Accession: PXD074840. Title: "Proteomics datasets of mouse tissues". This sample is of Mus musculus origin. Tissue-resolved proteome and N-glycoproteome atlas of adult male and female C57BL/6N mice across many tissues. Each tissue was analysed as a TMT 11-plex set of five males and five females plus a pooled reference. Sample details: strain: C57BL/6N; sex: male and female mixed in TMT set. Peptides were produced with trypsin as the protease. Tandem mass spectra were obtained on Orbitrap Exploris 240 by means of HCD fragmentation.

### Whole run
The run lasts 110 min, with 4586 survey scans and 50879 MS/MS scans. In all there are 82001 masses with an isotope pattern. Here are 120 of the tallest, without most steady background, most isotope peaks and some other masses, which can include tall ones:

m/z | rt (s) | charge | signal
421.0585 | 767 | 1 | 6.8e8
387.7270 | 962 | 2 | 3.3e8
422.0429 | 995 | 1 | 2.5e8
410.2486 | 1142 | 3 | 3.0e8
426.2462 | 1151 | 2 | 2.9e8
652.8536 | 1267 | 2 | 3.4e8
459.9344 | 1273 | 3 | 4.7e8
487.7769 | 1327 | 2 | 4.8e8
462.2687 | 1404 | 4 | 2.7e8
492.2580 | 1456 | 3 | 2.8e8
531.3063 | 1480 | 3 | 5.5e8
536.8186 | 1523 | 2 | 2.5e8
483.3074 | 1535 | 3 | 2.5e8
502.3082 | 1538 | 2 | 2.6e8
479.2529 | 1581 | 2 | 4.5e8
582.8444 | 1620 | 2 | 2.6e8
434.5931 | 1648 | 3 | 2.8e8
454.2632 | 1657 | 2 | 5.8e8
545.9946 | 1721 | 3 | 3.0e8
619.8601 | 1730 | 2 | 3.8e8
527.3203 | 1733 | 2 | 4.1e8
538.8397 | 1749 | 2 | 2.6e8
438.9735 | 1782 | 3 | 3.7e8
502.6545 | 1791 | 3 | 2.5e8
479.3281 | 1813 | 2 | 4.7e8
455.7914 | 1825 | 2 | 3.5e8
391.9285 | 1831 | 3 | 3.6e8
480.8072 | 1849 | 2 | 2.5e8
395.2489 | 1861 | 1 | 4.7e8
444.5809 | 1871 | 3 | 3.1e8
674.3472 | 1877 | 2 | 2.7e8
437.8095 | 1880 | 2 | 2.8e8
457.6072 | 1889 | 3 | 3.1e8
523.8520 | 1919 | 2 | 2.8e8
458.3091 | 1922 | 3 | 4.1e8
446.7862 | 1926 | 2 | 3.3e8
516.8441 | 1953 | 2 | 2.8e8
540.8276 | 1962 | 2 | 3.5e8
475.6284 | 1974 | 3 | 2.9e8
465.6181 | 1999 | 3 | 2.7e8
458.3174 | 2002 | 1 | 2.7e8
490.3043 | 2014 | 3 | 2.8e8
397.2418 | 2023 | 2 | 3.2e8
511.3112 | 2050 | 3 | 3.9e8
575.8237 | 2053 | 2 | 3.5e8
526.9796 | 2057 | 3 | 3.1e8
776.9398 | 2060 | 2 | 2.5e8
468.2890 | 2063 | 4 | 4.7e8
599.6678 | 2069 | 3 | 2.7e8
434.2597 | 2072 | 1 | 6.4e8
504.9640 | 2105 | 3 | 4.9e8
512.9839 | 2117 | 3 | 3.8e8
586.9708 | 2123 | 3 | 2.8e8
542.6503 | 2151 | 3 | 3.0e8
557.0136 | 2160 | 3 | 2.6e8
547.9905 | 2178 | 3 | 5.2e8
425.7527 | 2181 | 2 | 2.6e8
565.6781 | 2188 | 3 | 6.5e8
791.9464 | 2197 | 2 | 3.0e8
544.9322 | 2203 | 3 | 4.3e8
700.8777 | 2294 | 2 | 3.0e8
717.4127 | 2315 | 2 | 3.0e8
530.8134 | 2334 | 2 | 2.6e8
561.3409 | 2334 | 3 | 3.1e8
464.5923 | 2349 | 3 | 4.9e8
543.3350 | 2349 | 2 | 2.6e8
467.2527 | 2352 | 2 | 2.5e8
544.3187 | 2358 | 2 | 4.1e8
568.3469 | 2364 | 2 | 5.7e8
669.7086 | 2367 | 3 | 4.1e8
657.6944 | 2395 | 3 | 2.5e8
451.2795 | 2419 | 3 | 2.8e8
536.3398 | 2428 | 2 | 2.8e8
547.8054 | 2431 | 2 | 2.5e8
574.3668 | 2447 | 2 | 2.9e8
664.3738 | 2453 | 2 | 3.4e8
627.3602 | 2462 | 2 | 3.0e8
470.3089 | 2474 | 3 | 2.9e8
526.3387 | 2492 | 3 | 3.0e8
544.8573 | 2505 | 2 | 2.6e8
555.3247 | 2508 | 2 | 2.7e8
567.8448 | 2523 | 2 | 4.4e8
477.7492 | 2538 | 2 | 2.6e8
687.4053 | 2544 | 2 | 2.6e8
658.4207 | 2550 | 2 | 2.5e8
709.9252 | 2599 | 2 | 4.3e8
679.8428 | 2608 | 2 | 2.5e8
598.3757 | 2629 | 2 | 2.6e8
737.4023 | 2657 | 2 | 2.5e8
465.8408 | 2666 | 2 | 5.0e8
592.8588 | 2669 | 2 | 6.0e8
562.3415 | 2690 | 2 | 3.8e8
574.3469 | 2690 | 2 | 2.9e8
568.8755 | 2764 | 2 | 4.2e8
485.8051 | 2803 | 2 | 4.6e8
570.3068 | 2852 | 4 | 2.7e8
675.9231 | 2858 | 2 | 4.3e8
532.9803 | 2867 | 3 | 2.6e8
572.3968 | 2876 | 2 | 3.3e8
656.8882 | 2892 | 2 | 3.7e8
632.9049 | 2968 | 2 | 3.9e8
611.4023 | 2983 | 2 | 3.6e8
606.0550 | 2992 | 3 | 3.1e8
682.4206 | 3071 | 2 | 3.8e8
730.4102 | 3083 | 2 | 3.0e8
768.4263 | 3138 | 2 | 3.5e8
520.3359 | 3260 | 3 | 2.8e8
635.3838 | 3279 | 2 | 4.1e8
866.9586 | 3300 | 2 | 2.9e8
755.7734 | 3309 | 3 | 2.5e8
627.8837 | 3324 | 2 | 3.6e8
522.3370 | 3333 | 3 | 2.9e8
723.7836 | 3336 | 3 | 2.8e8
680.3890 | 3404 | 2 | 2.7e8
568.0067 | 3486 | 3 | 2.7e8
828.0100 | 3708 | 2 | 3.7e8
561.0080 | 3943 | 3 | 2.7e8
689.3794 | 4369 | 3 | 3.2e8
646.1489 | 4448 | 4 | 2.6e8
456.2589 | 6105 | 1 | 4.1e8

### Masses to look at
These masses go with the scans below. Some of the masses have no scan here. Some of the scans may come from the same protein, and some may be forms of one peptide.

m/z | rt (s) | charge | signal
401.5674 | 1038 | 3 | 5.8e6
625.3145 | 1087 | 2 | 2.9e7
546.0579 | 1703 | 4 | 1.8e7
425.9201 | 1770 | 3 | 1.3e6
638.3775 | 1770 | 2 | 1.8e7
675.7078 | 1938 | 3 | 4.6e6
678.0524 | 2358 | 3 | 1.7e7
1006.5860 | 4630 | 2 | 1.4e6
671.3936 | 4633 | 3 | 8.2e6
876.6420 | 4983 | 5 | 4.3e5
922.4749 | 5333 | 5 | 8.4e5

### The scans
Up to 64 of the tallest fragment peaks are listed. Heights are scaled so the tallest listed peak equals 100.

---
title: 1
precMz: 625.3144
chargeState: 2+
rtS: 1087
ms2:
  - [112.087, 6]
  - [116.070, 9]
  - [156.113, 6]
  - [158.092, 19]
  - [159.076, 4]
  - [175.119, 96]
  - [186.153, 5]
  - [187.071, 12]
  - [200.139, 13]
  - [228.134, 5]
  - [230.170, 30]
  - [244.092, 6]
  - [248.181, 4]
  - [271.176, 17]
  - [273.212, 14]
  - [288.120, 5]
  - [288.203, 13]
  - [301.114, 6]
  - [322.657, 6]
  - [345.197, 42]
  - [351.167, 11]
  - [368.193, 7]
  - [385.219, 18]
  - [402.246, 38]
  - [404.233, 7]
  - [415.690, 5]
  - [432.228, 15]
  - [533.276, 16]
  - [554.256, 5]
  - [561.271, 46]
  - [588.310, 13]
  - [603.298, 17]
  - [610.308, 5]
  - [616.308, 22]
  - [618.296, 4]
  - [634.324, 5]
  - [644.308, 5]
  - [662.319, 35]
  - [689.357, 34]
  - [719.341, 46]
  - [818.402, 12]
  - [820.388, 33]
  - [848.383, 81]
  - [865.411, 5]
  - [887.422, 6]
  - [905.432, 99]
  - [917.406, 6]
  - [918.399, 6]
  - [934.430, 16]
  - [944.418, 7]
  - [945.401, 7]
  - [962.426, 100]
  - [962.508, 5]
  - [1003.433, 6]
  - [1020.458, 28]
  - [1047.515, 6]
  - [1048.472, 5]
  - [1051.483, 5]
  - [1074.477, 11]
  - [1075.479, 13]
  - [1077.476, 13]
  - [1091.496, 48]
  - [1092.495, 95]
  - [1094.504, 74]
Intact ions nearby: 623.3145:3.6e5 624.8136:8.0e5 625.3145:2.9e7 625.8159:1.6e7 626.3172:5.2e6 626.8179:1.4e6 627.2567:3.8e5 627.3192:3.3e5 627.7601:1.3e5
Identified fragments: 175.119 y1, 288.203 y2, 402.246 y3, 588.310 y5, 689.357 y6, 818.402 y7, 905.432 y8, 345.197 b1, 432.228 b2, 561.271 b3, 662.319 b4, 719.341 b5, 848.383 b6, 962.426 b7, 158.092 y1-NH3, 271.176 y2-NH3, 385.219 y3-NH3, 887.422 y8-H2O, 644.308 b4-H2O, 944.418 b7-H2O, 945.401 b7-NH3, 404.233 a2, 533.276 a3, 634.324 a4, 820.388 a6, 934.430 a7, 616.308 precursor-H2O++, 159.076 internal TG, 187.071 internal GE, 200.139 internal NI-CO, 228.134 internal NI, 244.092 internal EN, 288.120 internal ETG, 301.114 internal GEN, 112.087 imm. R-NH3, 230.170 whole tag
Top hit: [TMT6plex]-DSETGENIR
How sure: very strong

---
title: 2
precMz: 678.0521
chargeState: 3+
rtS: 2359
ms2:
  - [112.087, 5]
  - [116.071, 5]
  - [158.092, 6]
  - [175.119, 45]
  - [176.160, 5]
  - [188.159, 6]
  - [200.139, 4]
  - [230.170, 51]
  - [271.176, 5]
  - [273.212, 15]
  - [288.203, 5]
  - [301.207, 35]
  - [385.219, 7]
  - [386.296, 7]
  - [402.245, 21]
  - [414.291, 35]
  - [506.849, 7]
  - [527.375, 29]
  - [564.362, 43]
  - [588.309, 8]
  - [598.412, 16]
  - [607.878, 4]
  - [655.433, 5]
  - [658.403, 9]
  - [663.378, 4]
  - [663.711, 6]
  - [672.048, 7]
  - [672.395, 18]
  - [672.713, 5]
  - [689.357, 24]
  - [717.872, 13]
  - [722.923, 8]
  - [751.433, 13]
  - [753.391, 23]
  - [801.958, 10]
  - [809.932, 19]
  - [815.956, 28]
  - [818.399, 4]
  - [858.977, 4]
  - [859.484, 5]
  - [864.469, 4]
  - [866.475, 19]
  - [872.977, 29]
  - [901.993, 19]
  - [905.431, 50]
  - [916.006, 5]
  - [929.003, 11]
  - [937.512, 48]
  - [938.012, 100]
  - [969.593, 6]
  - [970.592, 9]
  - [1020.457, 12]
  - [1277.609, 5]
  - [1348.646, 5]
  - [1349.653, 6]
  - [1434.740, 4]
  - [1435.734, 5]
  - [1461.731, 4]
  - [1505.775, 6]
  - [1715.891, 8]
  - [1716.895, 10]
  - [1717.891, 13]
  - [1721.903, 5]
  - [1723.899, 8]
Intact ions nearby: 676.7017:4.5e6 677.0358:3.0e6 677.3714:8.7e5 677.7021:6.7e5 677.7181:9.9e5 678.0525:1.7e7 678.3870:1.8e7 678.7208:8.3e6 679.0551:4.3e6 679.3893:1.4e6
Compared with scan 1, the neutral mass is about 782.52 Da heavier. Shared peaks include scan 1's y1, y2, y3, y5, y6, y7 and y8.
Identified fragments: 175.119 y1, 288.203 y2, 402.245 y3, 588.309 y5, 689.357 y6, 818.399 y7, 905.431 y8, 1020.457 y9, 1434.740 y11, 717.872 y11++, 1505.775 y12, 753.391 y12++, 809.932 y13++, 866.475 y14++, 301.207 b1, 414.291 b2, 527.375 b3, 598.412 b4, 655.433 b5, 506.849 b6++, 564.362 b7++, 607.878 b8++, 672.395 b9++, 722.923 b10++, 751.433 b11++, 815.956 b12++, 872.977 b13++, 158.092 y1-NH3, 271.176 y2-NH3, 385.219 y3-NH3, 864.469 b13-NH3++, 273.212 a1, 386.296 a2, 672.048 precursor-H2O+++, 112.087 imm. R-NH3, 230.170 whole tag, 1435.734 y11 13C
Top hit: [TMT6plex]-ALLAGK[TMT6plex]DSETGENIR
How sure: very strong

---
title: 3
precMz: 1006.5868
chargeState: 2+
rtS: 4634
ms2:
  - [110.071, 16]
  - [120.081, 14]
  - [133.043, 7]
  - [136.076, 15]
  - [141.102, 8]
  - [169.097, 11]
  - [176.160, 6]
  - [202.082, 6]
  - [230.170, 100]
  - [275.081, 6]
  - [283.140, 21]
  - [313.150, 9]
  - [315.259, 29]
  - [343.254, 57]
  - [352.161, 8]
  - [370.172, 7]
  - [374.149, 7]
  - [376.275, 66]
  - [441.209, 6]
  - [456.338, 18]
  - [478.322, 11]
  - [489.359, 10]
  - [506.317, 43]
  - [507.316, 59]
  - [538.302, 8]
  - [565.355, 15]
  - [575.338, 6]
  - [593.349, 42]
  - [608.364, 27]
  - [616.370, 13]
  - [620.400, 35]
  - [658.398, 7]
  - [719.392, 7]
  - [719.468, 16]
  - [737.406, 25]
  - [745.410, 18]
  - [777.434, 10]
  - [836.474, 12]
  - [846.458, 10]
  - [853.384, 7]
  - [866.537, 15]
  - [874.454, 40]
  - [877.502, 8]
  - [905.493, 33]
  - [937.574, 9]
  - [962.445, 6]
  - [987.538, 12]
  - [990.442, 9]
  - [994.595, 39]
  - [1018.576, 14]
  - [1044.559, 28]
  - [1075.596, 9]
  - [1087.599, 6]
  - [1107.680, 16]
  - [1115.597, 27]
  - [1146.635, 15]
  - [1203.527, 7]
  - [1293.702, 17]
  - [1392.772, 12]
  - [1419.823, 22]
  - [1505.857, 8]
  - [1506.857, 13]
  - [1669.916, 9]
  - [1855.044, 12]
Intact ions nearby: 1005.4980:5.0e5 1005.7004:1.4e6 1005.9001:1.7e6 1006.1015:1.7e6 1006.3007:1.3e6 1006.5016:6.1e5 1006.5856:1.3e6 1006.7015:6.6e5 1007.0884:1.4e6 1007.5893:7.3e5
Identified fragments: 376.275 y1, 507.316 y2, 620.400 y3, 719.468 y4, 866.537 y5, 937.574 y6, 994.595 y7, 1107.680 y8, 1419.823 y11, 1506.857 y12, 1669.916 y13, 343.254 b1, 506.317 b2, 593.349 b3, 777.434 b5, 905.493 b6, 1018.576 b7, 1075.596 b8, 1146.635 b9, 1293.702 b10, 1392.772 b11, 1505.857 b12, 745.410 y12-NH3++, 575.338 b3-H2O, 315.259 a1, 478.322 a2, 565.355 a3, 877.502 a6, 313.150 internal PSQ, 120.081 imm. F, 136.076 imm. Y, 230.170 whole tag
Top hit: [TMT6plex]-LYSPSQIGAFVLMK[TMT6plex]
How sure: very strong

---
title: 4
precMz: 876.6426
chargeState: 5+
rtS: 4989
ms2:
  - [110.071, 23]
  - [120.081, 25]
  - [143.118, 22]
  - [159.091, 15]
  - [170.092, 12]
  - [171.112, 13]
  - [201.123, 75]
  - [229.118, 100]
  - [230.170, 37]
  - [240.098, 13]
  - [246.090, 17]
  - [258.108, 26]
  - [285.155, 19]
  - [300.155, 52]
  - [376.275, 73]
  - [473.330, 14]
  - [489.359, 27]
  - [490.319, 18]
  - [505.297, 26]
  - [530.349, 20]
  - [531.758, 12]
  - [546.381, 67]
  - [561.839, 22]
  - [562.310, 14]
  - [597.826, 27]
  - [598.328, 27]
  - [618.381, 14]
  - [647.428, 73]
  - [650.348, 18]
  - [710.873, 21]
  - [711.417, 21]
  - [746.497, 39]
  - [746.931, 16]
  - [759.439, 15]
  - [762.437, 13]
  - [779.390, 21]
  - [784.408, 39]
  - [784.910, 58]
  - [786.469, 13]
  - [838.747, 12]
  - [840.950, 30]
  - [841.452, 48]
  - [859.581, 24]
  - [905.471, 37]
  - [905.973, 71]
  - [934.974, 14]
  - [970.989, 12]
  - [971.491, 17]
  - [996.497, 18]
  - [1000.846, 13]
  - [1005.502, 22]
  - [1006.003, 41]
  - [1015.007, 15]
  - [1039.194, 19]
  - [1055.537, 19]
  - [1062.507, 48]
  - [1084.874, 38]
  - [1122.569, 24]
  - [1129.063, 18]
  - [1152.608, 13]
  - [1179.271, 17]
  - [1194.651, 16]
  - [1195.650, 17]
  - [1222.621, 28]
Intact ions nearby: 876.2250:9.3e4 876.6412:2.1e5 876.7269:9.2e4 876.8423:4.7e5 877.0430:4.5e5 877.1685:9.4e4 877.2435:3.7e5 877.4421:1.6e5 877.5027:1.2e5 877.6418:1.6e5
Identified fragments: 376.275 y1, 490.319 y2, 650.348 y3, 779.390 y4, 1062.507 y7, 531.758 y7++, 1000.846 y19+++, 1039.194 y20+++, 1084.874 y21+++, 1122.569 y22+++, 1179.271 y24+++, 229.118 b2, 300.155 b3, 201.123 a2, 240.098 internal AEG-H2O, 258.108 internal AEG, 285.155 internal AVN, 110.071 imm. H, 120.081 imm. F, 230.170 whole tag
Top hit: VEAVNMAEGIIHDTETK[TMT6plex]MEEFK[TMT6plex]DQLPADEC[Carbamidomethyl]NK[TMT6plex]
How sure: strong

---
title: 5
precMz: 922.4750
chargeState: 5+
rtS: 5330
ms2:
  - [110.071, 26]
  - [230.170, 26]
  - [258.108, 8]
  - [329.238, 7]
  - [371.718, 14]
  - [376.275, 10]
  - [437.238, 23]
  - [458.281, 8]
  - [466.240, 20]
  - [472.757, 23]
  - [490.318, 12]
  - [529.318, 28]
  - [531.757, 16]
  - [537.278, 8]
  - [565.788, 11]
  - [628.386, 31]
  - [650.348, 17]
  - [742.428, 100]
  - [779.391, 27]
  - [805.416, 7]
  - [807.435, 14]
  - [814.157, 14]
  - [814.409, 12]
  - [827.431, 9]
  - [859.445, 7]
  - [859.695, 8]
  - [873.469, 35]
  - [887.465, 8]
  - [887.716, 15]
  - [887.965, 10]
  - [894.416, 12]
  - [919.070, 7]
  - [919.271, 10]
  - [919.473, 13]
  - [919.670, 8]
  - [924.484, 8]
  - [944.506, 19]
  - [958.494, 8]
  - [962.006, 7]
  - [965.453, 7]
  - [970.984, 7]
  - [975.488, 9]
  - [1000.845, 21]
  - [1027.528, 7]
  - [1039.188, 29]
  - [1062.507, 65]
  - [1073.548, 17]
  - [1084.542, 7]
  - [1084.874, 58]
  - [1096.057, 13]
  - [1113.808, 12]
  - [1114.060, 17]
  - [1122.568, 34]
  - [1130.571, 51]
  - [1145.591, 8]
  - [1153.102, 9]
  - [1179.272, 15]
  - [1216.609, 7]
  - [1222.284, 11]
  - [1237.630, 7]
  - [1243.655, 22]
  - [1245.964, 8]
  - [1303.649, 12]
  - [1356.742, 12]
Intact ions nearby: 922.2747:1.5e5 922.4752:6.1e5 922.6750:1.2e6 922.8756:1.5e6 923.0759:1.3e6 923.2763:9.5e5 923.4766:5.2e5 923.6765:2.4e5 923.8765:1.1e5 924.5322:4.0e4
Compared with scan 4, this peptide measures about 229.16 Da heavier. Shared peaks include scan 4's y4, y7, y7++, y19+++, y20+++, y21+++, y22+++ and y24+++. Moved by the same mass: scan 4's b2 to 458.281, b3 to 529.318.
Identified fragments: 376.275 y1, 490.318 y2, 650.348 y3, 779.391 y4, 894.416 y5, 965.453 y6, 1062.507 y7, 531.757 y7++, 1303.649 y9, 962.006 y12++, 1000.845 y19+++, 1039.188 y20+++, 1084.874 y21+++, 1122.568 y22+++, 1179.272 y24+++, 1222.284 y25+++, 1245.964 y26+++, 329.238 b1, 458.281 b2, 529.318 b3, 628.386 b4, 742.428 b5, 873.469 b6, 944.506 b7, 1073.548 b8, 1130.571 b9, 1243.655 b10, 1356.742 b11, 919.070 precursor-NH3^5, 258.108 internal AEG, 110.071 imm. H, 230.170 whole tag, 919.271 precursor-NH3^5 13C, 919.473 precursor-NH3^5 13C2, 919.670 precursor-NH3^5 13C3
Top hit: [TMT6plex]-VEAVNMAEGIIHDTETK[TMT6plex]MEEFK[TMT6plex]DQLPADEC[Carbamidomethyl]NK[TMT6plex]
How sure: very strong

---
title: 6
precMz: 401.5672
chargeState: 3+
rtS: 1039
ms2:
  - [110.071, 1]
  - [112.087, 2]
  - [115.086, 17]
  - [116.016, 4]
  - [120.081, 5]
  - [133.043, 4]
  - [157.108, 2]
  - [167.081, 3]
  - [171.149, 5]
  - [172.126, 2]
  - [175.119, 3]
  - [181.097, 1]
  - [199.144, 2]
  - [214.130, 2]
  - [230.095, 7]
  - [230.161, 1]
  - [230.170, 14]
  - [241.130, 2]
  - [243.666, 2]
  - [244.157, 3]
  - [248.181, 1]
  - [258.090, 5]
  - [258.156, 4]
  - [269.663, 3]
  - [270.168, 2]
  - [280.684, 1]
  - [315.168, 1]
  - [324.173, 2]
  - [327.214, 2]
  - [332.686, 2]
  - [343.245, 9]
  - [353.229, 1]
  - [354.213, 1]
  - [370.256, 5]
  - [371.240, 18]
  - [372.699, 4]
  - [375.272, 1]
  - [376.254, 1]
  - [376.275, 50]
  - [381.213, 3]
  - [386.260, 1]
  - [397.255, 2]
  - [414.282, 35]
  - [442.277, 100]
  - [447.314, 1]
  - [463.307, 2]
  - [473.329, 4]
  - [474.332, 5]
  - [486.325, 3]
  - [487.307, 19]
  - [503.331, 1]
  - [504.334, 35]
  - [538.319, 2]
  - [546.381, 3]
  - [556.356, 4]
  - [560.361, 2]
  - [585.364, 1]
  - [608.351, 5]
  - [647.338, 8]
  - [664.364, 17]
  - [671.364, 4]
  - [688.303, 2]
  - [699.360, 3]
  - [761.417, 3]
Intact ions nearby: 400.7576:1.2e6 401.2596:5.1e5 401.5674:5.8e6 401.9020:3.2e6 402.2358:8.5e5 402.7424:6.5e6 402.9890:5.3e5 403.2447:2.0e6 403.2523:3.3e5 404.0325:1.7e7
Identified fragments: 376.275 y1, 504.334 y2, 664.364 y3, 332.686 y3++, 761.417 y4, 381.213 y4++, 258.156 b2, 371.240 b3, 442.277 b4, 270.168 b5++, 699.360 b6, 486.325 y2-H2O, 487.307 y2-NH3, 244.157 y2-NH3++, 647.338 y3-NH3, 324.173 y3-NH3++, 372.699 y4-NH3++, 241.130 b2-NH3, 353.229 b3-H2O, 354.213 b3-NH3, 230.161 a2, 343.245 a3, 414.282 a4, 671.364 a6, 230.095 internal PC[Carbamidomethyl]-CO, 258.090 internal PC[Carbamidomethyl], 112.087 imm. R-NH3, 133.043 imm. C(cam), 230.170 whole tag
Top hit: RTIAPC[Carbamidomethyl]QK[TMT6plex]
How sure: very strong

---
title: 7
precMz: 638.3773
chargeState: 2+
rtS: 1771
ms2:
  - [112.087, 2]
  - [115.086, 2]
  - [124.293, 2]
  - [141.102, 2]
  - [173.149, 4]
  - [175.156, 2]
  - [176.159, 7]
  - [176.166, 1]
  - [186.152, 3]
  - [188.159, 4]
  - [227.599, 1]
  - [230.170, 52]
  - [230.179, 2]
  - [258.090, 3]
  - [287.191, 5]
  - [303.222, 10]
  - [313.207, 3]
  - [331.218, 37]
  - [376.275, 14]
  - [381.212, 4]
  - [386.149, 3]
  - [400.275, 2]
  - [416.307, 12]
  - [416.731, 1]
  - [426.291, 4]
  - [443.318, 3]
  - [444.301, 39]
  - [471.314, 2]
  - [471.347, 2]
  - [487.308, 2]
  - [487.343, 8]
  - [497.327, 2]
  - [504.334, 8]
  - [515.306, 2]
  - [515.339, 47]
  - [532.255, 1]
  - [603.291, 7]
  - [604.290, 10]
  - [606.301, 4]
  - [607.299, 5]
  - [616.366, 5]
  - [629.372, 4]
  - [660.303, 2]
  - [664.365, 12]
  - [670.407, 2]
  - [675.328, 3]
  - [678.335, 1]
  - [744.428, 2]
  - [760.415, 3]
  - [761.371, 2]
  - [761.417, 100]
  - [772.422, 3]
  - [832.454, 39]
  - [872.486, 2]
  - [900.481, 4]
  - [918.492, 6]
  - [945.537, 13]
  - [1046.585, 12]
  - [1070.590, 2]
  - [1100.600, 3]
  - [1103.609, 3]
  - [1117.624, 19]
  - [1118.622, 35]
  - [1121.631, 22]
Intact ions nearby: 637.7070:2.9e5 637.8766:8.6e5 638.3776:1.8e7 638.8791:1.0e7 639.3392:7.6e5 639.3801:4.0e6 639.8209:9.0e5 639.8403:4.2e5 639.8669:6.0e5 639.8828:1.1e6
Against scan 6, the neutral mass is about 73.06 Da heavier. Recurring here: that scan's y1, y2, y3, y4 and y4++. Shifted by that mass: scan 6's b2 to 331.218 (b1 here), b3 to 444.301 (b2 here), b4 to 515.339 (b3 here), b6 to 772.422 (b5 here).
Identified fragments: 376.275 y1, 504.334 y2, 664.365 y3, 761.417 y4, 381.212 y4++, 832.454 y5, 416.731 y5++, 945.537 y6, 331.218 b1, 444.301 b2, 515.339 b3, 772.422 b5, 900.481 b6, 487.308 y2-NH3, 426.291 b2-H2O, 497.327 b3-H2O, 303.222 a1, 416.307 a2, 487.343 a3, 744.428 a5, 872.486 a6, 629.372 precursor-H2O++, 258.090 internal PC[Carbamidomethyl], 386.149 internal PC[Carbamidomethyl]Q, 230.170 whole tag
Top hit: [TMT6plex]-TIAPC[Carbamidomethyl]QK[TMT6plex]
How sure: very strong

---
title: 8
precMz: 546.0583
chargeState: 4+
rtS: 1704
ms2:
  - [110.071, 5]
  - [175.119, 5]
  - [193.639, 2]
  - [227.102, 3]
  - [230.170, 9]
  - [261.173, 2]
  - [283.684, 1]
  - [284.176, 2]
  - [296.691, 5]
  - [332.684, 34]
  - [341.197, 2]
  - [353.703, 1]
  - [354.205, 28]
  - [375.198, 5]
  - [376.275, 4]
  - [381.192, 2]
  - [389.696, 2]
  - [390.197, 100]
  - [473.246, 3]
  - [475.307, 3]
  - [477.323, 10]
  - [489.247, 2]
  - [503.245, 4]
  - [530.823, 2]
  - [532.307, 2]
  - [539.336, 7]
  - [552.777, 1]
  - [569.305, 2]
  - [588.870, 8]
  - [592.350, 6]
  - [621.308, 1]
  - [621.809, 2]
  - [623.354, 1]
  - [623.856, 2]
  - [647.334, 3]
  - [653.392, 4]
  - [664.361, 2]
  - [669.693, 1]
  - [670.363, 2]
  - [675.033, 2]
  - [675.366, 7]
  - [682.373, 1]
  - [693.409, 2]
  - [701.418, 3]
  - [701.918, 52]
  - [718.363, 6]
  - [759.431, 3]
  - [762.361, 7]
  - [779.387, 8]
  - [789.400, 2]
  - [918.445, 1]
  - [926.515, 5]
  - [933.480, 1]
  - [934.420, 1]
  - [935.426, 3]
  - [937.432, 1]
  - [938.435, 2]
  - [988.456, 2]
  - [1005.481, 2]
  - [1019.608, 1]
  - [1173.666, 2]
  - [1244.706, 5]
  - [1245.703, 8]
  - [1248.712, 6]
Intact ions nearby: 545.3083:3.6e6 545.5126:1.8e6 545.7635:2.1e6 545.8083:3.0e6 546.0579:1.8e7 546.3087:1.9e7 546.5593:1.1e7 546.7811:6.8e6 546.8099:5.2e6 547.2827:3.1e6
Identified fragments: 376.275 y1, 477.323 y2, 592.350 y3, 475.307 y4++, 539.336 y5++, 588.870 y6++, 653.392 y7++, 701.918 y8++, 759.431 y9++, 193.639 b1++, 664.361 b3, 332.684 b3++, 779.387 b4, 390.197 b4++, 1005.481 b6, 503.245 b6++, 552.777 b7++, 530.823 y5-NH3++, 693.409 y8-NH3++, 532.307 b2-NH3, 647.334 b3-NH3, 762.361 b4-NH3, 381.192 b4-H2O++, 988.456 b6-NH3, 227.102 internal PE, 926.515 internal PEVQK[TMT6plex]D, 230.170 whole tag
Top hit: [TMT6plex]-RYDDPEVQK[TMT6plex]DTK[TMT6plex]
How sure: very strong
Likely also present: [TMT6plex]-MIEDAER/2 at m/z 546.78, with 175.119 y1, 375.198 y3, 718.363 b4, 789.400 b5, 918.445 b6

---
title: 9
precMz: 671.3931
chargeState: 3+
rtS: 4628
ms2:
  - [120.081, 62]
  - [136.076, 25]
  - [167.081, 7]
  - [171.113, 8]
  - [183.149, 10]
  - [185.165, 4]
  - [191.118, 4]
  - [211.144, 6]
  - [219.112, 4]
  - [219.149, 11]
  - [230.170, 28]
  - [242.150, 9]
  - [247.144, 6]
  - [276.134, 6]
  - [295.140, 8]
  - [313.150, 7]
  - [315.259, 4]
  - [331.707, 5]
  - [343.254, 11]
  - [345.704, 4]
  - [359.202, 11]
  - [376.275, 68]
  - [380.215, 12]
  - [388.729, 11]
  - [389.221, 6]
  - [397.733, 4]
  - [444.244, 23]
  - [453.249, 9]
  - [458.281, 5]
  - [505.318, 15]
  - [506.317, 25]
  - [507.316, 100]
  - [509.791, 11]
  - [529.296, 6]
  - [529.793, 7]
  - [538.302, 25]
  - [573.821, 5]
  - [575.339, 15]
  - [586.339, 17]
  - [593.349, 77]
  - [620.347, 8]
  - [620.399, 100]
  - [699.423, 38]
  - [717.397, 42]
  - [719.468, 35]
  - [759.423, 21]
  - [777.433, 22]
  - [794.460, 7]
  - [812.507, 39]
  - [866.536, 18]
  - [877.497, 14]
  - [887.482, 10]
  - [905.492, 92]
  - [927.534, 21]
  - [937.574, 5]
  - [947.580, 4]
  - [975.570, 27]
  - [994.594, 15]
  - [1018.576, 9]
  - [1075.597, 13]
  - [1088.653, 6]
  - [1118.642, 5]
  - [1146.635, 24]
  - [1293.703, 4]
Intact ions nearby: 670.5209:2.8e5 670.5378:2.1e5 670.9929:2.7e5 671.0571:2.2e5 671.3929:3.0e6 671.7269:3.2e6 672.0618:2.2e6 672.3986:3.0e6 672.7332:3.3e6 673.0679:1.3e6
The same neutral mass as scan 3, at another charge and at about the same time. The peaks in common include that scan's b10, y1, y2, y3, y4, y5, y6 and y7.
Identified fragments: 376.275 y1, 507.316 y2, 620.399 y3, 719.468 y4, 866.536 y5, 937.574 y6, 994.594 y7, 343.254 b1, 506.317 b2, 593.349 b3, 777.433 b5, 905.492 b6, 1018.576 b7, 1075.597 b8, 1146.635 b9, 1293.703 b10, 575.339 b3-H2O, 759.423 b5-H2O, 887.482 b6-H2O, 315.259 a1, 877.497 a6, 1118.642 a9, 171.113 internal IG, 191.118 internal AF-CO, 219.112 internal AF, 219.149 internal FV-CO, 242.150 internal QI, 247.144 internal FV, 276.134 internal GAF, 295.140 internal PSQ-H2O, 313.150 internal PSQ, 389.221 internal IGAF, 120.081 imm. F, 136.076 imm. Y, 230.170 whole tag
Top hit: [TMT6plex]-LYSPSQIGAFVLMK[TMT6plex]
How sure: very strong

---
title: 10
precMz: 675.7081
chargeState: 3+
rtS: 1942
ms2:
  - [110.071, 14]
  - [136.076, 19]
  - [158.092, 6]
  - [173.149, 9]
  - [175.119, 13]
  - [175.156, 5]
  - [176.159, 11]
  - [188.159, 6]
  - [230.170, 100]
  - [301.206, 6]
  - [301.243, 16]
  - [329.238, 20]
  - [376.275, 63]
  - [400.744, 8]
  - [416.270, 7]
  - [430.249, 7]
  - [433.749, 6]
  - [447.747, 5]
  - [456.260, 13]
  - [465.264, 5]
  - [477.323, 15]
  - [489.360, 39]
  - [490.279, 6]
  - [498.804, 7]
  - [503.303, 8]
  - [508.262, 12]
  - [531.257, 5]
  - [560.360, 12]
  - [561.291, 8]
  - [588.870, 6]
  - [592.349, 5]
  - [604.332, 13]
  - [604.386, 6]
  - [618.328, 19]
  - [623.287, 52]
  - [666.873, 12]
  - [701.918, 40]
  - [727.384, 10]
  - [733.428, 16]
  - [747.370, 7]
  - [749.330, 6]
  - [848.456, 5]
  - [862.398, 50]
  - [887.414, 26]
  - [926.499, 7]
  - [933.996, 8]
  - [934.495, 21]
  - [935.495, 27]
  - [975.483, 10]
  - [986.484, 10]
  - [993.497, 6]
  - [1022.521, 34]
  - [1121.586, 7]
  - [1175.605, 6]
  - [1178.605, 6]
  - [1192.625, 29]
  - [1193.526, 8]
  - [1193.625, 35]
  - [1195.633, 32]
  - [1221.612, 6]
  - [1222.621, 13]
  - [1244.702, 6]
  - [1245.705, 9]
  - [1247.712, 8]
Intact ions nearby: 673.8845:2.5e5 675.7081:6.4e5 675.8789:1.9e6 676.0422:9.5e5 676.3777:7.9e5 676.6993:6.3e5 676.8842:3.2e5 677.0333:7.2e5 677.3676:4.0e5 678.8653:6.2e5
Against scan 8, the neutral mass is about 156.10 Da lighter. Shared peaks include that scan's y1, y2, y3, y6++ and y8++. Moved by the same mass: scan 8's b3 to 508.262 (b2 here), b4 to 623.287 (b3 here).
Identified fragments: 376.275 y1, 477.323 y2, 592.349 y3, 588.870 y6++, 701.918 y8++, 508.262 b2, 623.287 b3, 136.076 imm. Y, 230.170 whole tag
Top hit: [TMT6plex]-YDDPEVQK[TMT6plex]DTK[TMT6plex]
How sure: very strong

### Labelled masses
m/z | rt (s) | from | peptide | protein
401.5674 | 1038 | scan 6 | RTIAPC[Carbamidomethyl]QK[TMT6plex] | Hspa9
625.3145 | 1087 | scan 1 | [TMT6plex]-DSETGENIR | Hspa9
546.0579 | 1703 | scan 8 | [TMT6plex]-RYDDPEVQK[TMT6plex]DTK[TMT6plex] | Hspa9
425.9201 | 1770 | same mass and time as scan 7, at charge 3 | [TMT6plex]-TIAPC[Carbamidomethyl]QK[TMT6plex] | Hspa9
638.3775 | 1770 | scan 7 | [TMT6plex]-TIAPC[Carbamidomethyl]QK[TMT6plex] | Hspa9
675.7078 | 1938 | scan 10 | [TMT6plex]-YDDPEVQK[TMT6plex]DTK[TMT6plex] | Hspa9
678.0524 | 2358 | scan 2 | [TMT6plex]-ALLAGK[TMT6plex]DSETGENIR | Hspa9
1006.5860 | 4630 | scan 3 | [TMT6plex]-LYSPSQIGAFVLMK[TMT6plex] | Hspa9
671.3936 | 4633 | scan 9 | [TMT6plex]-LYSPSQIGAFVLMK[TMT6plex] | Hspa9
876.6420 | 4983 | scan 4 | VEAVNMAEGIIHDTETK[TMT6plex]MEEFK[TMT6plex]DQLPADEC[Carbamidomethyl]NK[TMT6plex] | Hspa9
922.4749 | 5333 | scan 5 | [TMT6plex]-VEAVNMAEGIIHDTETK[TMT6plex]MEEFK[TMT6plex]DQLPADEC[Carbamidomethyl]NK[TMT6plex] | Hspa9

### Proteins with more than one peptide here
- Scans 1, 2, 3, 4, 5, 6, 7, 8, 9 and 10: 8 peptides of Stress-70 protein, mitochondrial (Hspa9, P38647). These scans cover residues 127-138, 160-173, 361-368, 579-610 and 620-634 of its 679 residues.